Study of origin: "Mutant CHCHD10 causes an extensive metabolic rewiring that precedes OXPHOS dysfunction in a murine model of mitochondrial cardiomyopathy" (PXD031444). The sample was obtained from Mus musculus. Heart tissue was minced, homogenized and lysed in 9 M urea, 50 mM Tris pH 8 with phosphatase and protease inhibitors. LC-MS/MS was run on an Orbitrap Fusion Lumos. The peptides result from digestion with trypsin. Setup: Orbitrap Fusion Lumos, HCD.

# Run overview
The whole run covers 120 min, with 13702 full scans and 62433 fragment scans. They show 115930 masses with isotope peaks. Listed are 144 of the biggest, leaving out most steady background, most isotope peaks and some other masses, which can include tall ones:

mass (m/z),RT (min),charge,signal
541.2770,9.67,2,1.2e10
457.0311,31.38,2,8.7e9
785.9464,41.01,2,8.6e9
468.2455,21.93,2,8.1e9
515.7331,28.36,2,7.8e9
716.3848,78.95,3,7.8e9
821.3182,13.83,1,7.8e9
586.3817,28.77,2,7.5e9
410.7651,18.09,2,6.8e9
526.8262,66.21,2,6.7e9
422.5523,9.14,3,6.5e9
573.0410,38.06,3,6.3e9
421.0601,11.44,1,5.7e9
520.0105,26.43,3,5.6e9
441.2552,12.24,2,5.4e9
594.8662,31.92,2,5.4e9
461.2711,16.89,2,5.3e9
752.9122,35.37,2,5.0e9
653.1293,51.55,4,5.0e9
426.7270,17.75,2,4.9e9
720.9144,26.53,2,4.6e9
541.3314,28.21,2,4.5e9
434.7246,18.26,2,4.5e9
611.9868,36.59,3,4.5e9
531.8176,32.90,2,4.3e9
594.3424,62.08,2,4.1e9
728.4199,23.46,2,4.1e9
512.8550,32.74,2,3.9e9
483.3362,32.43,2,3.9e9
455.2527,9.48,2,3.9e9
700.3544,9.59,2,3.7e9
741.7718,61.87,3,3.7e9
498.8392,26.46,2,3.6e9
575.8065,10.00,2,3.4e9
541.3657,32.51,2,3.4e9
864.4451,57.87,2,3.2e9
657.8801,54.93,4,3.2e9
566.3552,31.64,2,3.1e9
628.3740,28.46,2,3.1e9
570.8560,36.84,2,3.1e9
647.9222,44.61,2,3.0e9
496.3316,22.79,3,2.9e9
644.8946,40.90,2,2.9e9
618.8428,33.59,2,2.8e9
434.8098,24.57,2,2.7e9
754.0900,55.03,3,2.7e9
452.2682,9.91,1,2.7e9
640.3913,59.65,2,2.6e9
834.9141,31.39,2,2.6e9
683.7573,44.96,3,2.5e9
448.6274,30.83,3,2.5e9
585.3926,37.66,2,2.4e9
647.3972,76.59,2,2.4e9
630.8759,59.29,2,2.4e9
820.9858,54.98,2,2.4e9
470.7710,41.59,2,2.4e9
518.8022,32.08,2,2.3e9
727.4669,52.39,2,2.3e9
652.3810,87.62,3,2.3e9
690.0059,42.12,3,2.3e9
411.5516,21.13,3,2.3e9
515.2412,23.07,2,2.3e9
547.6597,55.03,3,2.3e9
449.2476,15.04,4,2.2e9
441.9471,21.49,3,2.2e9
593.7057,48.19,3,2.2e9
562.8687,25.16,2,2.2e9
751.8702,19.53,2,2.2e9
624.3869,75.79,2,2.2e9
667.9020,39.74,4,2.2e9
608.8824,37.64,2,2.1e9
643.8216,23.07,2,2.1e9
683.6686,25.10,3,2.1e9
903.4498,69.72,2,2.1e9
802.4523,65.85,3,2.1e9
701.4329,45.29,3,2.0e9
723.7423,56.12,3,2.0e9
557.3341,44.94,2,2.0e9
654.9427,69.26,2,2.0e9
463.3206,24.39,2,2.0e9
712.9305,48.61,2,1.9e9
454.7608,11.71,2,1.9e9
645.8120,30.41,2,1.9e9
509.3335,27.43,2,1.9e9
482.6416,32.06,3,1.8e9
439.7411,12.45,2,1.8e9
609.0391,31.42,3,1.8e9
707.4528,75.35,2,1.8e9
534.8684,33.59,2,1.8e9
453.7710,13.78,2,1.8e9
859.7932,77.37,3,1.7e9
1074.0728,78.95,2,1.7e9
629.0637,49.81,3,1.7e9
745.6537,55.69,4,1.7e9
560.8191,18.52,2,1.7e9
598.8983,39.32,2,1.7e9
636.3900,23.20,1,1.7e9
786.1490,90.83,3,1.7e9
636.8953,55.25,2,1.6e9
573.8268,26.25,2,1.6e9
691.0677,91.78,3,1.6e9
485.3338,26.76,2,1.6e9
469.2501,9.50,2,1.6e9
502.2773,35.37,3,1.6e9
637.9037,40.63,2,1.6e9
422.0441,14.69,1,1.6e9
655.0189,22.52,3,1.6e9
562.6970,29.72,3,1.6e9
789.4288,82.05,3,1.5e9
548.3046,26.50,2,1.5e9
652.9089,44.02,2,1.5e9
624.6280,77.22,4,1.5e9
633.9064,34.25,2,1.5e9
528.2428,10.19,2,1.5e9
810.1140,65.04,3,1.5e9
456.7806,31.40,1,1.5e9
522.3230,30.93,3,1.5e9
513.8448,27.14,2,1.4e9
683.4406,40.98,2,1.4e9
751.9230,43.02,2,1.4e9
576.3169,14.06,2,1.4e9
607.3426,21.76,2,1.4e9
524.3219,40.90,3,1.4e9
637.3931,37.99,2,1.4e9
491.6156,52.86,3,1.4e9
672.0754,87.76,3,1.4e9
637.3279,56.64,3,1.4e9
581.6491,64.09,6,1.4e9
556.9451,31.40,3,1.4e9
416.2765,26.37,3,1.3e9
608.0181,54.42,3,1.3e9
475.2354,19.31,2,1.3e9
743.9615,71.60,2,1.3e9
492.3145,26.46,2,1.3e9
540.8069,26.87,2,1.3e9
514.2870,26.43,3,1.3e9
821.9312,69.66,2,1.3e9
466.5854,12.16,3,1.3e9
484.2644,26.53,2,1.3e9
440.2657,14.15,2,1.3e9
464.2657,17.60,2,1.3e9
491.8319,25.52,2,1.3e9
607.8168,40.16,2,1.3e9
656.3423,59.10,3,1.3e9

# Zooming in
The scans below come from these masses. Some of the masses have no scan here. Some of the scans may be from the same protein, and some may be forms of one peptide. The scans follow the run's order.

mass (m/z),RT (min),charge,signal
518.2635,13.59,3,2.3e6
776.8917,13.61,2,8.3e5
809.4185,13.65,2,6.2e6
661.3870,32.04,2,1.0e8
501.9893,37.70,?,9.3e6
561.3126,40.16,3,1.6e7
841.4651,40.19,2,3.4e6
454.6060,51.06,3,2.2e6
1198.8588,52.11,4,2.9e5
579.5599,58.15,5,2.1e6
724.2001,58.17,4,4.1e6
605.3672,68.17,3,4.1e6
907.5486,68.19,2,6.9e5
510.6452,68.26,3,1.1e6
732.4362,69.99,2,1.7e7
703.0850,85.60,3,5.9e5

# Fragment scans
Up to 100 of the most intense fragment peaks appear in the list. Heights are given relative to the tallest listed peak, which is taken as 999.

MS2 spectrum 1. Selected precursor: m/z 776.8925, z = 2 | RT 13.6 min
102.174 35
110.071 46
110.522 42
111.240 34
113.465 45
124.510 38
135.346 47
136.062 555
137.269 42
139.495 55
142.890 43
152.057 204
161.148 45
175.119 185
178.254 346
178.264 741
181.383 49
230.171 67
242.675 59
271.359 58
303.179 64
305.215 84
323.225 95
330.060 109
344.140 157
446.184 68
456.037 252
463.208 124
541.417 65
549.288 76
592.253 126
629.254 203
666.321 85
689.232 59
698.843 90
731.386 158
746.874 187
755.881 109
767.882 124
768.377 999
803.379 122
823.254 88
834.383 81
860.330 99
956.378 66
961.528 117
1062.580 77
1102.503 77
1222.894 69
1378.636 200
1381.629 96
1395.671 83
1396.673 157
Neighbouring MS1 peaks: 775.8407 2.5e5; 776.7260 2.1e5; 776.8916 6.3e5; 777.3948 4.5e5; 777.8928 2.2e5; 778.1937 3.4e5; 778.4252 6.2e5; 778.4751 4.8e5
Sequence: (tmtpro)-ERELEEC(cam)QR
Conf.: high, 98%
Source protein: E3 ubiquitin-protein ligase CHIP (Stub1, Q9WUD1)
Annotated peaks: 175.119 y1 +R; 303.179 y2 +Q; 463.208 y3 +C(cam); 592.253 y4 +E; 834.383 y6 +LE; 961.528 b5; 1378.636 b8 +EC(cam)Q; 446.184 y3-NH3; 1102.503 y8-NH3; 767.882 p-H2O^2; 768.377 p-NH3^2; 305.215 intact tag

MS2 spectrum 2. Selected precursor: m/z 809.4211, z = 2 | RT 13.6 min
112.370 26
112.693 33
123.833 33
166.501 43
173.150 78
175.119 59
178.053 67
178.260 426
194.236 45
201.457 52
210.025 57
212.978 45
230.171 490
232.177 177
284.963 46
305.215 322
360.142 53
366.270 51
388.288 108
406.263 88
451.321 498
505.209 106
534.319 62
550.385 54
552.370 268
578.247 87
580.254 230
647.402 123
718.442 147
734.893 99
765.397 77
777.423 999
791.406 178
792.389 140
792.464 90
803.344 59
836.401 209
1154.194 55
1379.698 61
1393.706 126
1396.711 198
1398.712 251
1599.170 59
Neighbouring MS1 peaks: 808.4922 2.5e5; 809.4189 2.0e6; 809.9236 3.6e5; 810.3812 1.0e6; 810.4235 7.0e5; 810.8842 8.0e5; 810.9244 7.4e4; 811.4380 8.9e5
Sequence: (tmtpro)-TQLAPHSEQM(ox)R
Conf.: fairly high, 90%
Source protein: Apolipoprotein A-I (Apoa1, Q00623)
Annotated peaks: 175.119 y1 +R; 803.344 y6; 406.263 b1 +(tmtpro)-T; 534.319 b2 +Q; 647.402 b3 +L; 718.442 b4 +A; 836.401 y7-CH4SO; 777.423 p-CH4SO^2; 305.215 intact tag

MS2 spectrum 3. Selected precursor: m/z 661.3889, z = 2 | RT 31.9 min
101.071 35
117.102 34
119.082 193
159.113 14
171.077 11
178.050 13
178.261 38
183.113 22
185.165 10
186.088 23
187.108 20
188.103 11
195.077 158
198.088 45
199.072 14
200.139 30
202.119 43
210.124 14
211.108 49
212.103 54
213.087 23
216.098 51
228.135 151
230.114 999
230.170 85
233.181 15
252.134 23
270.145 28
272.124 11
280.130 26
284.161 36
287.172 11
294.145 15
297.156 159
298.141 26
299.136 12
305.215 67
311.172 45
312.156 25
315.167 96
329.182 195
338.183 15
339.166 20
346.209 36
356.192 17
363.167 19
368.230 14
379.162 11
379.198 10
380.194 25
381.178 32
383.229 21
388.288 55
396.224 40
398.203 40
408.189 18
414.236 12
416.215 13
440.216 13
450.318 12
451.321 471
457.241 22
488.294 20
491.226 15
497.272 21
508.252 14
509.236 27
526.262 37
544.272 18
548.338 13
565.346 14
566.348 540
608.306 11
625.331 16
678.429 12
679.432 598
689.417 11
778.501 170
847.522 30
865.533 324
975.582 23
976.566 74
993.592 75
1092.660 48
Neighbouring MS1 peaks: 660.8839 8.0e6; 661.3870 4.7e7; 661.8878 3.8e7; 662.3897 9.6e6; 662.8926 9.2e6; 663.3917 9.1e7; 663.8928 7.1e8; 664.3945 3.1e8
Sequence: TQVQSVIDK(tmtpro)
Conf.: high, 99%
Source protein: Apolipoprotein A-I (Apoa1, Q00623)
Annotated peaks: 451.321 y1 +K(tmtpro); 566.348 y2 +D; 679.432 y3 +I; 778.501 y4 +V; 865.533 y5 +S; 993.592 y6 +Q; 1092.660 y7 +V; 230.114 b2 +TQ; 329.182 b3 +V; 457.241 b4 +Q; 544.272 b5 +S; 548.338 y2-H2O; 847.522 y5-H2O; 975.582 y6-H2O; 976.566 y6-NH3; 488.294 y6-H2O^2; 212.103 b2-H2O; 213.087 b2-NH3; 311.172 b3-H2O; 312.156 b3-NH3; 440.216 b4-NH3; 526.262 b5-H2O; 625.331 b6-H2O; 202.119 a2; 159.113 SV-CO internal; 187.108 SV internal; 188.103 QS-CO internal; 198.088 QS-H2O internal; 200.139 QV-CO internal; 216.098 QS internal; 228.135 QV internal; 297.156 VQS-H2O internal; 315.167 VQS internal; 356.192 QVQ internal; 414.236 VQSV internal; 101.071 Q immonium; 305.215 intact tag

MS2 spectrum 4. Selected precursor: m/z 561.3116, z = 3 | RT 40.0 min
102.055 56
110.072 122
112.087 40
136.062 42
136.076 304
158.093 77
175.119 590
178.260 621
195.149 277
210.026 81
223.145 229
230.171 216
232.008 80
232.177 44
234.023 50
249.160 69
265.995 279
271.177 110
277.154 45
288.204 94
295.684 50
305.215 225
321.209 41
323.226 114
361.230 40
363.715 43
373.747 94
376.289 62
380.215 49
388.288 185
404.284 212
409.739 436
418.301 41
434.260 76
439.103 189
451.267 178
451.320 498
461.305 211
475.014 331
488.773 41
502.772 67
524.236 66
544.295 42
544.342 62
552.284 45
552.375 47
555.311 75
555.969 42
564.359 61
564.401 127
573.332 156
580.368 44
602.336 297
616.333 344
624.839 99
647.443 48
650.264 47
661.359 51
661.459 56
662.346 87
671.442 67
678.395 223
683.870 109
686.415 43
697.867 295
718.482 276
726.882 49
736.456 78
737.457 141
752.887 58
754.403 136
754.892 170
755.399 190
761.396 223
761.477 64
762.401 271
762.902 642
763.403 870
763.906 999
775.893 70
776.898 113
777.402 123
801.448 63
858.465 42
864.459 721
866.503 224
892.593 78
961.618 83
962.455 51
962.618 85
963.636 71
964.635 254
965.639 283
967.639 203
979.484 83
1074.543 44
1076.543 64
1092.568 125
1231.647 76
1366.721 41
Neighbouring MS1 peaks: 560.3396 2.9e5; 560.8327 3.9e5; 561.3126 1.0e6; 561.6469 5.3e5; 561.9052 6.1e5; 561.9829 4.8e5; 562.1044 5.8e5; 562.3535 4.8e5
Sequence: (tmtpro)-ERLDGENIYIR
Conf.: high, 99%
Source protein: Protein 4.1 (Epb41, P48193)
Annotated peaks: 175.119 y1 +R; 288.204 y2 +I; 451.267 y3 +Y; 564.359 y4 +I; 678.395 y5 +N; 864.459 y7 +GE; 979.484 y8 +D; 1092.568 y9 +L; 624.839 y10^2 +R; 434.260 b1 +(tmtpro)-E; 295.684 b2^2 +R; 409.739 b4^2 +LD; 502.772 b6^2 +GE; 616.333 b8^2 +NI; 697.867 b9^2 +Y; 754.403 b10^2 +I; 158.093 y1-NH3; 271.177 y2-NH3; 962.455 y8-NH3; 573.332 b2-NH3; 686.415 b3-NH3; 801.448 b4-NH3; 858.465 b5-NH3; 555.311 p-H2O^3; 102.055 E immonium; 112.087 R-NH3 immonium; 136.076 Y immonium; 305.215 intact tag

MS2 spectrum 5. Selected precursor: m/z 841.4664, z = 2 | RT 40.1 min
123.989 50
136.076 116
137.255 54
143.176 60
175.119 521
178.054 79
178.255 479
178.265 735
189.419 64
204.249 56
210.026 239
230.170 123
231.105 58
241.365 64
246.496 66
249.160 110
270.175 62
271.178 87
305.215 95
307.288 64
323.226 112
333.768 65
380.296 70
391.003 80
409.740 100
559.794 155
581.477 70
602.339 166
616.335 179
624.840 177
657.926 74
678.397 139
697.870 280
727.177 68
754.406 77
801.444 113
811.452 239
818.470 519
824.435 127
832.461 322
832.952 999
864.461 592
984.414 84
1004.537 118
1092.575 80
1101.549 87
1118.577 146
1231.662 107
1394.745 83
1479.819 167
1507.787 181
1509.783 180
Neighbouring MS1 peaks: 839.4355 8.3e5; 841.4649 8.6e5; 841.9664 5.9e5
Same neutral mass as scan 4, at another charge and at about the same time. Recurring here: that scan's b8^2, b9^2, b10^2, y1, y5, y7, y9 and y10^2.
Sequence: (tmtpro)-ERLDGENIYIR
Conf.: high, 99%
Source protein: Protein 4.1 (Epb41, P48193)
Annotated peaks: 175.119 y1 +R; 678.397 y5; 864.461 y7 +GE; 1092.575 y9 +LD; 624.840 y10^2 +R; 818.470 b4; 1004.537 b6 +GE; 1118.577 b7 +N; 559.794 b7^2; 1231.662 b8 +I; 616.335 b8^2; 1394.745 b9 +Y; 697.870 b9^2; 754.406 b10^2 +I; 271.178 y2-NH3; 801.444 b4-NH3; 1101.549 b7-NH3; 832.461 p-H2O^2; 832.952 p-NH3^2; 136.076 Y immonium; 305.215 intact tag

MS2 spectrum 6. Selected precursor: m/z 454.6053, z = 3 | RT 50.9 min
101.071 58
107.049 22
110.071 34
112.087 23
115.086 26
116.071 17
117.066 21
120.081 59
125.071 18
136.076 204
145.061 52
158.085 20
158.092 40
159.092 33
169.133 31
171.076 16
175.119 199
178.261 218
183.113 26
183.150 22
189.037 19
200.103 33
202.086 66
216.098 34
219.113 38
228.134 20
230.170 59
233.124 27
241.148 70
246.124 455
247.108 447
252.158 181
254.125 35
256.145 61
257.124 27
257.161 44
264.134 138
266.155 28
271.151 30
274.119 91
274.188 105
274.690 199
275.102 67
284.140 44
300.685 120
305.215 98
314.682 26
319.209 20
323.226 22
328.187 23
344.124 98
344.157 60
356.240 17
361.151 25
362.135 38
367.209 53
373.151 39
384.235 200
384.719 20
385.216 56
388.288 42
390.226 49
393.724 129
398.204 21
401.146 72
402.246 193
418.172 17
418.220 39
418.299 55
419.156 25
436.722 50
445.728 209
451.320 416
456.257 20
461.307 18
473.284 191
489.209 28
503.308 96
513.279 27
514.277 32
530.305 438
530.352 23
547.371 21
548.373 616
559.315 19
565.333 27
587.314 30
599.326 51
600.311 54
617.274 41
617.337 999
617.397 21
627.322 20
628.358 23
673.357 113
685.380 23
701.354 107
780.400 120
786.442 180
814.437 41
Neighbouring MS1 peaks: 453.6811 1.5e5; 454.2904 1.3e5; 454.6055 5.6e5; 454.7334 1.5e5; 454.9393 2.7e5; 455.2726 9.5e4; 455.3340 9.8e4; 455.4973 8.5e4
Sequence: INRFPWPK(tmtpro)
Conf.: high, 99%
Source protein: Protein 4.1 (Epb41, P48193)
Annotated peaks: 451.320 y1 +K(tmtpro); 548.373 y2 +P; 274.690 y2^2; 228.134 b2 +IN; 384.235 b3 +R; 266.155 b4^2 +F; 628.358 b5 +P; 314.682 b5^2; 814.437 b6 +W; 367.209 b3-NH3; 514.277 b4-NH3; 356.240 a3; 786.442 a6; 112.087 R-NH3 immonium; 120.081 F immonium; 159.092 W immonium; 305.215 intact tag

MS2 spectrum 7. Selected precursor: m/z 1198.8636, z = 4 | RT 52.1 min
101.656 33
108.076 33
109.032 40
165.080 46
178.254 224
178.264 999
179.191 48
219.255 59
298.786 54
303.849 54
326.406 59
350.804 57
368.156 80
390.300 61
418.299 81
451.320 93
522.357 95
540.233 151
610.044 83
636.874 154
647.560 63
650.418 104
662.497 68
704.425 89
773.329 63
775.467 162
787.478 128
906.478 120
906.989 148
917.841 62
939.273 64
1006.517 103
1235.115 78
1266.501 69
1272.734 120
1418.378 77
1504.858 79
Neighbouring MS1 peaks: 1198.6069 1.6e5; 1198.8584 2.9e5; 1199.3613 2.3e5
Sequence: (tmtpro)-LSAGAAPSEESPERPVEPTEEQQQQPPTEDPQFLHQAK(tmtpro) at M+1
Conf.: fairly high, 85%
Close rivals: other [very low, 15%]
Source protein: Synapse-associated protein 1 (Syap1, Q9D5V6)
Annotated peaks: 451.320 y1 +K(tmtpro); 522.357 y2 +A; 650.418 y3 +Q; 787.478 y4 +H; 1272.734 y8; 636.874 y8^2; 906.478 y13^2; 418.299 b1 +(tmtpro)-L; 704.425 b5; 775.467 b6 +A; 1006.517 b17^2; 390.300 a1; 540.233 PPTED internal

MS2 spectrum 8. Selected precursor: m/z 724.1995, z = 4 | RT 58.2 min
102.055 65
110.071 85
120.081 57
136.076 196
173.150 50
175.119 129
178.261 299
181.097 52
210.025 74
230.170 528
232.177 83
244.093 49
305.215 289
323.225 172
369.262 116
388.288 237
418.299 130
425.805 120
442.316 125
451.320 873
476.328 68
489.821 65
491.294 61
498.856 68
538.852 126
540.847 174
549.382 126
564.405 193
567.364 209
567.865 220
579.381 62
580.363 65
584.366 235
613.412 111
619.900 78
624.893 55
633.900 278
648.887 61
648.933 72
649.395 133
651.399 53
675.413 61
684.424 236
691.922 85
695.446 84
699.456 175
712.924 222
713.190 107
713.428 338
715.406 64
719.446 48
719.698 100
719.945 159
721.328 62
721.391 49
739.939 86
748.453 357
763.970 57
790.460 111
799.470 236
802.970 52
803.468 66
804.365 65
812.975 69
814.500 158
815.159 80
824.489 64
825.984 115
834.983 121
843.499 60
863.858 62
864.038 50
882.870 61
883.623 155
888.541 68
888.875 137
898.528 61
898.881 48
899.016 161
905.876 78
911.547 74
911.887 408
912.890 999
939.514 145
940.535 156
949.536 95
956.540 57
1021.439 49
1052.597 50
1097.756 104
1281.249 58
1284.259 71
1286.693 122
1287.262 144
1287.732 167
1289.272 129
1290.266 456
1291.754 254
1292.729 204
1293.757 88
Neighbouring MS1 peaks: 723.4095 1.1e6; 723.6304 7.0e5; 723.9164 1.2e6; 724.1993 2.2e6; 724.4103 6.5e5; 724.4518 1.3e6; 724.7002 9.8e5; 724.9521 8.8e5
Sequence: (tmtpro)-K(tmtpro)ITESVTETAQTIK(tmtpro)K(tmtpro)
Conf.: high, 99%
Source protein: Synapse-associated protein 1 (Syap1, Q9D5V6)
Annotated peaks: 451.320 y1 +K(tmtpro); 883.623 y2 +K(tmtpro); 442.316 y2^2; 498.856 y3^2 +I; 1097.756 y4 +T; 549.382 y4^2; 613.412 y5^2 +Q; 648.933 y6^2 +A; 699.456 y7^2 +T; 763.970 y8^2 +E; 814.500 y9^2 +T; 864.038 y10^2 +V; 369.262 b1^2 +(tmtpro)-K(tmtpro); 425.805 b2^2 +I; 476.328 b3^2 +T; 540.847 b4^2 +E; 584.366 b5^2 +S; 633.900 b6^2 +V; 684.424 b7^2 +T; 799.470 b9^2 +ET; 834.983 b10^2 +A; 899.016 b11^2 +Q; 949.536 b12^2 +T; 815.159 b14^3 +IK(tmtpro); 624.893 b6-H2O^2; 675.413 b7-H2O^2; 739.939 b8-H2O^2; 790.460 b9-H2O^2; 825.984 b10-H2O^2; 940.535 b12-H2O^2; 719.698 p-H2O^4; 719.945 p-NH3^4; 102.055 E immonium; 305.215 intact tag

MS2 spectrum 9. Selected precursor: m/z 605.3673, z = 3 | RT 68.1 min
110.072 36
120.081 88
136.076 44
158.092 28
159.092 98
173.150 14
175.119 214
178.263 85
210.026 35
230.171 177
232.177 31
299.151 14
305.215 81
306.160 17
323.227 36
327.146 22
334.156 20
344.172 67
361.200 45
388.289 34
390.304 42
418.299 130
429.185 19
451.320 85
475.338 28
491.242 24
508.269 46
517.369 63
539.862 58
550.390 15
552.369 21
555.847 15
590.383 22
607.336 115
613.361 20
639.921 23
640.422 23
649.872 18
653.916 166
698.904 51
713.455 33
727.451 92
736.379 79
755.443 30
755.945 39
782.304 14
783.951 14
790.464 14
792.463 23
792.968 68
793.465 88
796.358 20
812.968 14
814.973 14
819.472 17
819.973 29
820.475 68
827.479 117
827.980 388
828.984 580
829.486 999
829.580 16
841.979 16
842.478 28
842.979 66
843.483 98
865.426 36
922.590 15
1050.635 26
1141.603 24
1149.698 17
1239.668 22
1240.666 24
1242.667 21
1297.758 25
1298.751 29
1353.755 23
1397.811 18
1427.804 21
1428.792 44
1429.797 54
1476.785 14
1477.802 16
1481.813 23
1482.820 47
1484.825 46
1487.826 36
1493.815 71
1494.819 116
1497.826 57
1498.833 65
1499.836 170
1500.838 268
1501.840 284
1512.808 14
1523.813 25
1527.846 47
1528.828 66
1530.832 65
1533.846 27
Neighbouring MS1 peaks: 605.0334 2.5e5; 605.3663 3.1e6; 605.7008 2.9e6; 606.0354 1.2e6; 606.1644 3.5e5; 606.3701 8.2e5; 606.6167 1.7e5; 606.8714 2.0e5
Sequence: (tmtpro)-LVK(tmtpro)EEVFWR
Conf.: high, 99%
Source protein: Synapse-associated protein 1 (Syap1, Q9D5V6)
Annotated peaks: 175.119 y1 +R; 361.200 y2 +W; 508.269 y3 +F; 607.336 y4 +V; 736.379 y5 +E; 865.426 y6 +E; 698.904 y8^2 +VK(tmtpro); 418.299 b1 +(tmtpro)-L; 517.369 b2 +V; 475.338 b3^2 +K(tmtpro); 539.862 b4^2 +E; 653.916 b6^2 +EV; 727.451 b7^2 +F; 158.092 y1-NH3; 344.172 y2-NH3; 491.242 y3-NH3; 390.304 a1; 790.464 VK(tmtpro)EE internal; 120.081 F immonium; 159.092 W immonium; 305.215 intact tag

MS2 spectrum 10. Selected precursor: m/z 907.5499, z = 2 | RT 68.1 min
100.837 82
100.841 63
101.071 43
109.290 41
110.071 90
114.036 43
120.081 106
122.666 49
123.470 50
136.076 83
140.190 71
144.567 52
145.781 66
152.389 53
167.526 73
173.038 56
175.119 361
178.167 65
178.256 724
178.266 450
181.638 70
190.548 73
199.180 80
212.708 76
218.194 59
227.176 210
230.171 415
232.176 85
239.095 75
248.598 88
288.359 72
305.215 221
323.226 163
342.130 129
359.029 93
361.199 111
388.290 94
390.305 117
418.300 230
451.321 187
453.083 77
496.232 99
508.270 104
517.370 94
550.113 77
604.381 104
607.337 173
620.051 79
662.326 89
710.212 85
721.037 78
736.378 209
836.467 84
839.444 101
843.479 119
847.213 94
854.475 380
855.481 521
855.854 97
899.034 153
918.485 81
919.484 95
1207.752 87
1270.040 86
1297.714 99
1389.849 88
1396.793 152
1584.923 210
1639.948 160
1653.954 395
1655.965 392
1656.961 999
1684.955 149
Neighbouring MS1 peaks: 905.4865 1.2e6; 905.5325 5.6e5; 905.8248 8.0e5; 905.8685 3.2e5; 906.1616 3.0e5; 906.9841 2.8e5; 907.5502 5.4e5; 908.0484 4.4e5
Same neutral mass as scan 9, at another charge and at about the same time. Recurring here: that scan's b1, b2, y1, y2, y3, y4 and y5.
Sequence: (tmtpro)-LVK(tmtpro)EEVFWR
Conf.: high, 99%
Source protein: Synapse-associated protein 1 (Syap1, Q9D5V6)
Annotated peaks: 175.119 y1 +R; 361.199 y2 +W; 508.270 y3 +F; 607.337 y4 +V; 736.378 y5 +E; 1297.714 y7 +K(tmtpro)E; 1396.793 y8 +V; 418.300 b1 +(tmtpro)-L; 517.370 b2 +V; 1207.752 b5 +K(tmtpro)EE; 604.381 b5^2; 390.305 a1; 899.034 p-NH3^2; 120.081 F immonium; 305.215 intact tag

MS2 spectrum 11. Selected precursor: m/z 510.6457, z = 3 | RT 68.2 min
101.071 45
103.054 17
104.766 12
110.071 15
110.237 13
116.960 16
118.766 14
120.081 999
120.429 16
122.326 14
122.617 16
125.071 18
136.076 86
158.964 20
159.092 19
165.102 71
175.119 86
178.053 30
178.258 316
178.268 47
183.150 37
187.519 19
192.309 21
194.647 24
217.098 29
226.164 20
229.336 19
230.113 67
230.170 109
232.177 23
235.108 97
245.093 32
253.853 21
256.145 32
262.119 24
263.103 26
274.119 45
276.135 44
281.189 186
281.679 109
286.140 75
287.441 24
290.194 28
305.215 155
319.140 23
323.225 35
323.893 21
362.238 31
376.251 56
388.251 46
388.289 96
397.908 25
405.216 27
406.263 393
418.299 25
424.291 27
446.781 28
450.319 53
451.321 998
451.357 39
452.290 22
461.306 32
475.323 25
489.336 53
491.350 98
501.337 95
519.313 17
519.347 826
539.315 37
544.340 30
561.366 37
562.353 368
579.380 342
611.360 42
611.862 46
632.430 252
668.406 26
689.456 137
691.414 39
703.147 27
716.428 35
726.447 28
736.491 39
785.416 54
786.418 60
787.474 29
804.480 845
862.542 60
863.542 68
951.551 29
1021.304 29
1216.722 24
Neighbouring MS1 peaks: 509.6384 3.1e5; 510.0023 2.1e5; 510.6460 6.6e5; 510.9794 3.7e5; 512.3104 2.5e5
Sequence: (tmtpro)-TILGDFQK(tmtpro)
Conf.: high, 99%
Source protein: Synapse-associated protein 1 (Syap1, Q9D5V6)
Annotated peaks: 451.321 y1 +K(tmtpro); 226.164 y1^2; 579.380 y2 +Q; 290.194 y2^2; 726.447 y3 +F; 406.263 b1 +(tmtpro)-T; 519.347 b2 +I; 632.430 b3 +L; 689.456 b4 +G; 804.480 b5 +D; 951.551 b6 +F; 561.366 y2-H2O; 562.353 y2-NH3; 281.679 y2-NH3^2; 501.337 b2-H2O; 491.350 a2; 235.108 DF-CO internal; 263.103 DF internal; 276.135 FQ internal; 286.140 LGD internal; 101.071 Q immonium; 120.081 F immonium; 305.215 intact tag

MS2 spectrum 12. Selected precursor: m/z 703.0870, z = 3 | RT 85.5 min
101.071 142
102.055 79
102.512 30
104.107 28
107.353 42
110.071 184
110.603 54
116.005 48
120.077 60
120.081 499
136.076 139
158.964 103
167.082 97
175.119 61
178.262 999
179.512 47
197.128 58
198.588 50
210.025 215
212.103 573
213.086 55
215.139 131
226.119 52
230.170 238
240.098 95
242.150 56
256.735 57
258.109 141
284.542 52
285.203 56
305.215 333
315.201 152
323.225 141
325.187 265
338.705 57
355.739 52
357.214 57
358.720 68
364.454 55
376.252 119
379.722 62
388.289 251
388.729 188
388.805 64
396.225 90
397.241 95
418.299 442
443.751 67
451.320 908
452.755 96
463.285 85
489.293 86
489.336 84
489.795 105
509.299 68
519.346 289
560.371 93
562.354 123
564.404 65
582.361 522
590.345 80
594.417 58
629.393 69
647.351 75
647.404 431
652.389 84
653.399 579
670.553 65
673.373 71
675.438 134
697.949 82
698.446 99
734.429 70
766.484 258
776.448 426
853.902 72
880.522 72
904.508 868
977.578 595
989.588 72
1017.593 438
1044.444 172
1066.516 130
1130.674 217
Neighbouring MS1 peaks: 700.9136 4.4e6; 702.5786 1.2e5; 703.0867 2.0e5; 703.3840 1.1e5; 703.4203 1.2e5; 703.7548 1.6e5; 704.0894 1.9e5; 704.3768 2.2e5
Sequence: (tmtpro)-LTQEQLIPNLAMK(tmtpro)
Conf.: high, 99%
Source protein: E3 ubiquitin-protein ligase CHIP (Stub1, Q9WUD1)
Annotated peaks: 451.320 y1 +K(tmtpro); 582.361 y2 +M; 653.399 y3 +A; 766.484 y4 +L; 880.522 y5 +N; 977.578 y6 +P; 489.293 y6^2; 418.299 b1 +(tmtpro)-L; 519.346 b2 +T; 647.404 b3 +Q; 776.448 b4 +E; 904.508 b5 +Q; 1017.593 b6 +L; 1130.674 b7 +I; 629.393 b3-H2O; 212.103 PN internal; 240.098 QE-H2O internal; 242.150 QL internal; 258.109 QE internal; 325.187 IPN internal; 396.225 PNLA internal; 101.071 Q immonium; 102.055 E immonium; 305.215 intact tag; 489.795 y6^2 13C

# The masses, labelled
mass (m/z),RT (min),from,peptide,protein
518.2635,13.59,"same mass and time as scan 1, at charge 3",(tmtpro)-ERELEEC(cam)QR,Stub1
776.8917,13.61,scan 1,(tmtpro)-ERELEEC(cam)QR,Stub1
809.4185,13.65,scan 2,(tmtpro)-TQLAPHSEQM(ox)R,Apoa1
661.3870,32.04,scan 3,TQVQSVIDK(tmtpro),Apoa1
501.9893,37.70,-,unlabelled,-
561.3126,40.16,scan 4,(tmtpro)-ERLDGENIYIR,Epb41
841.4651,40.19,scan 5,(tmtpro)-ERLDGENIYIR,Epb41
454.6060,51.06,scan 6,INRFPWPK(tmtpro),Epb41
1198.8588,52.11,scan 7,(tmtpro)-LSAGAAPSEESPERPVEPTEEQQQQPPTEDPQFLHQAK(tmtpro) at M+1,Syap1
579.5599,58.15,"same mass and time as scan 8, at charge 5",(tmtpro)-K(tmtpro)ITESVTETAQTIK(tmtpro)K(tmtpro),Syap1
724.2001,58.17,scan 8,(tmtpro)-K(tmtpro)ITESVTETAQTIK(tmtpro)K(tmtpro),Syap1
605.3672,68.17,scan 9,(tmtpro)-LVK(tmtpro)EEVFWR,Syap1
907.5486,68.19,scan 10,(tmtpro)-LVK(tmtpro)EEVFWR,Syap1
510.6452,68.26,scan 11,(tmtpro)-TILGDFQK(tmtpro),Syap1
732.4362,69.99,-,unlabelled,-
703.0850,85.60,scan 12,(tmtpro)-LTQEQLIPNLAMK(tmtpro),Stub1

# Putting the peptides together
- Scans 1 and 12: 2 peptides of E3 ubiquitin-protein ligase CHIP (Stub1, Q9WUD1). These scans cover residues 175-183 and 276-288 of its 304 residues.
- Scans 2 and 3: 2 peptides of Apolipoprotein A-I (Apoa1, Q00623). These scans cover residues 184-194 and 248-256 of its 264 residues.
- Scans 4, 5 and 6: 2 peptides of Protein 4.1 (Epb41, P48193). These scans cover residues 430-437 and 646-656 of its 858 residues.
- Scans 7, 8, 9, 10 and 11: 4 peptides of Synapse-associated protein 1 (Syap1, Q9D5V6). These scans cover residues 32-69, 85-99, 113-120 and 206-214 of its 365 residues.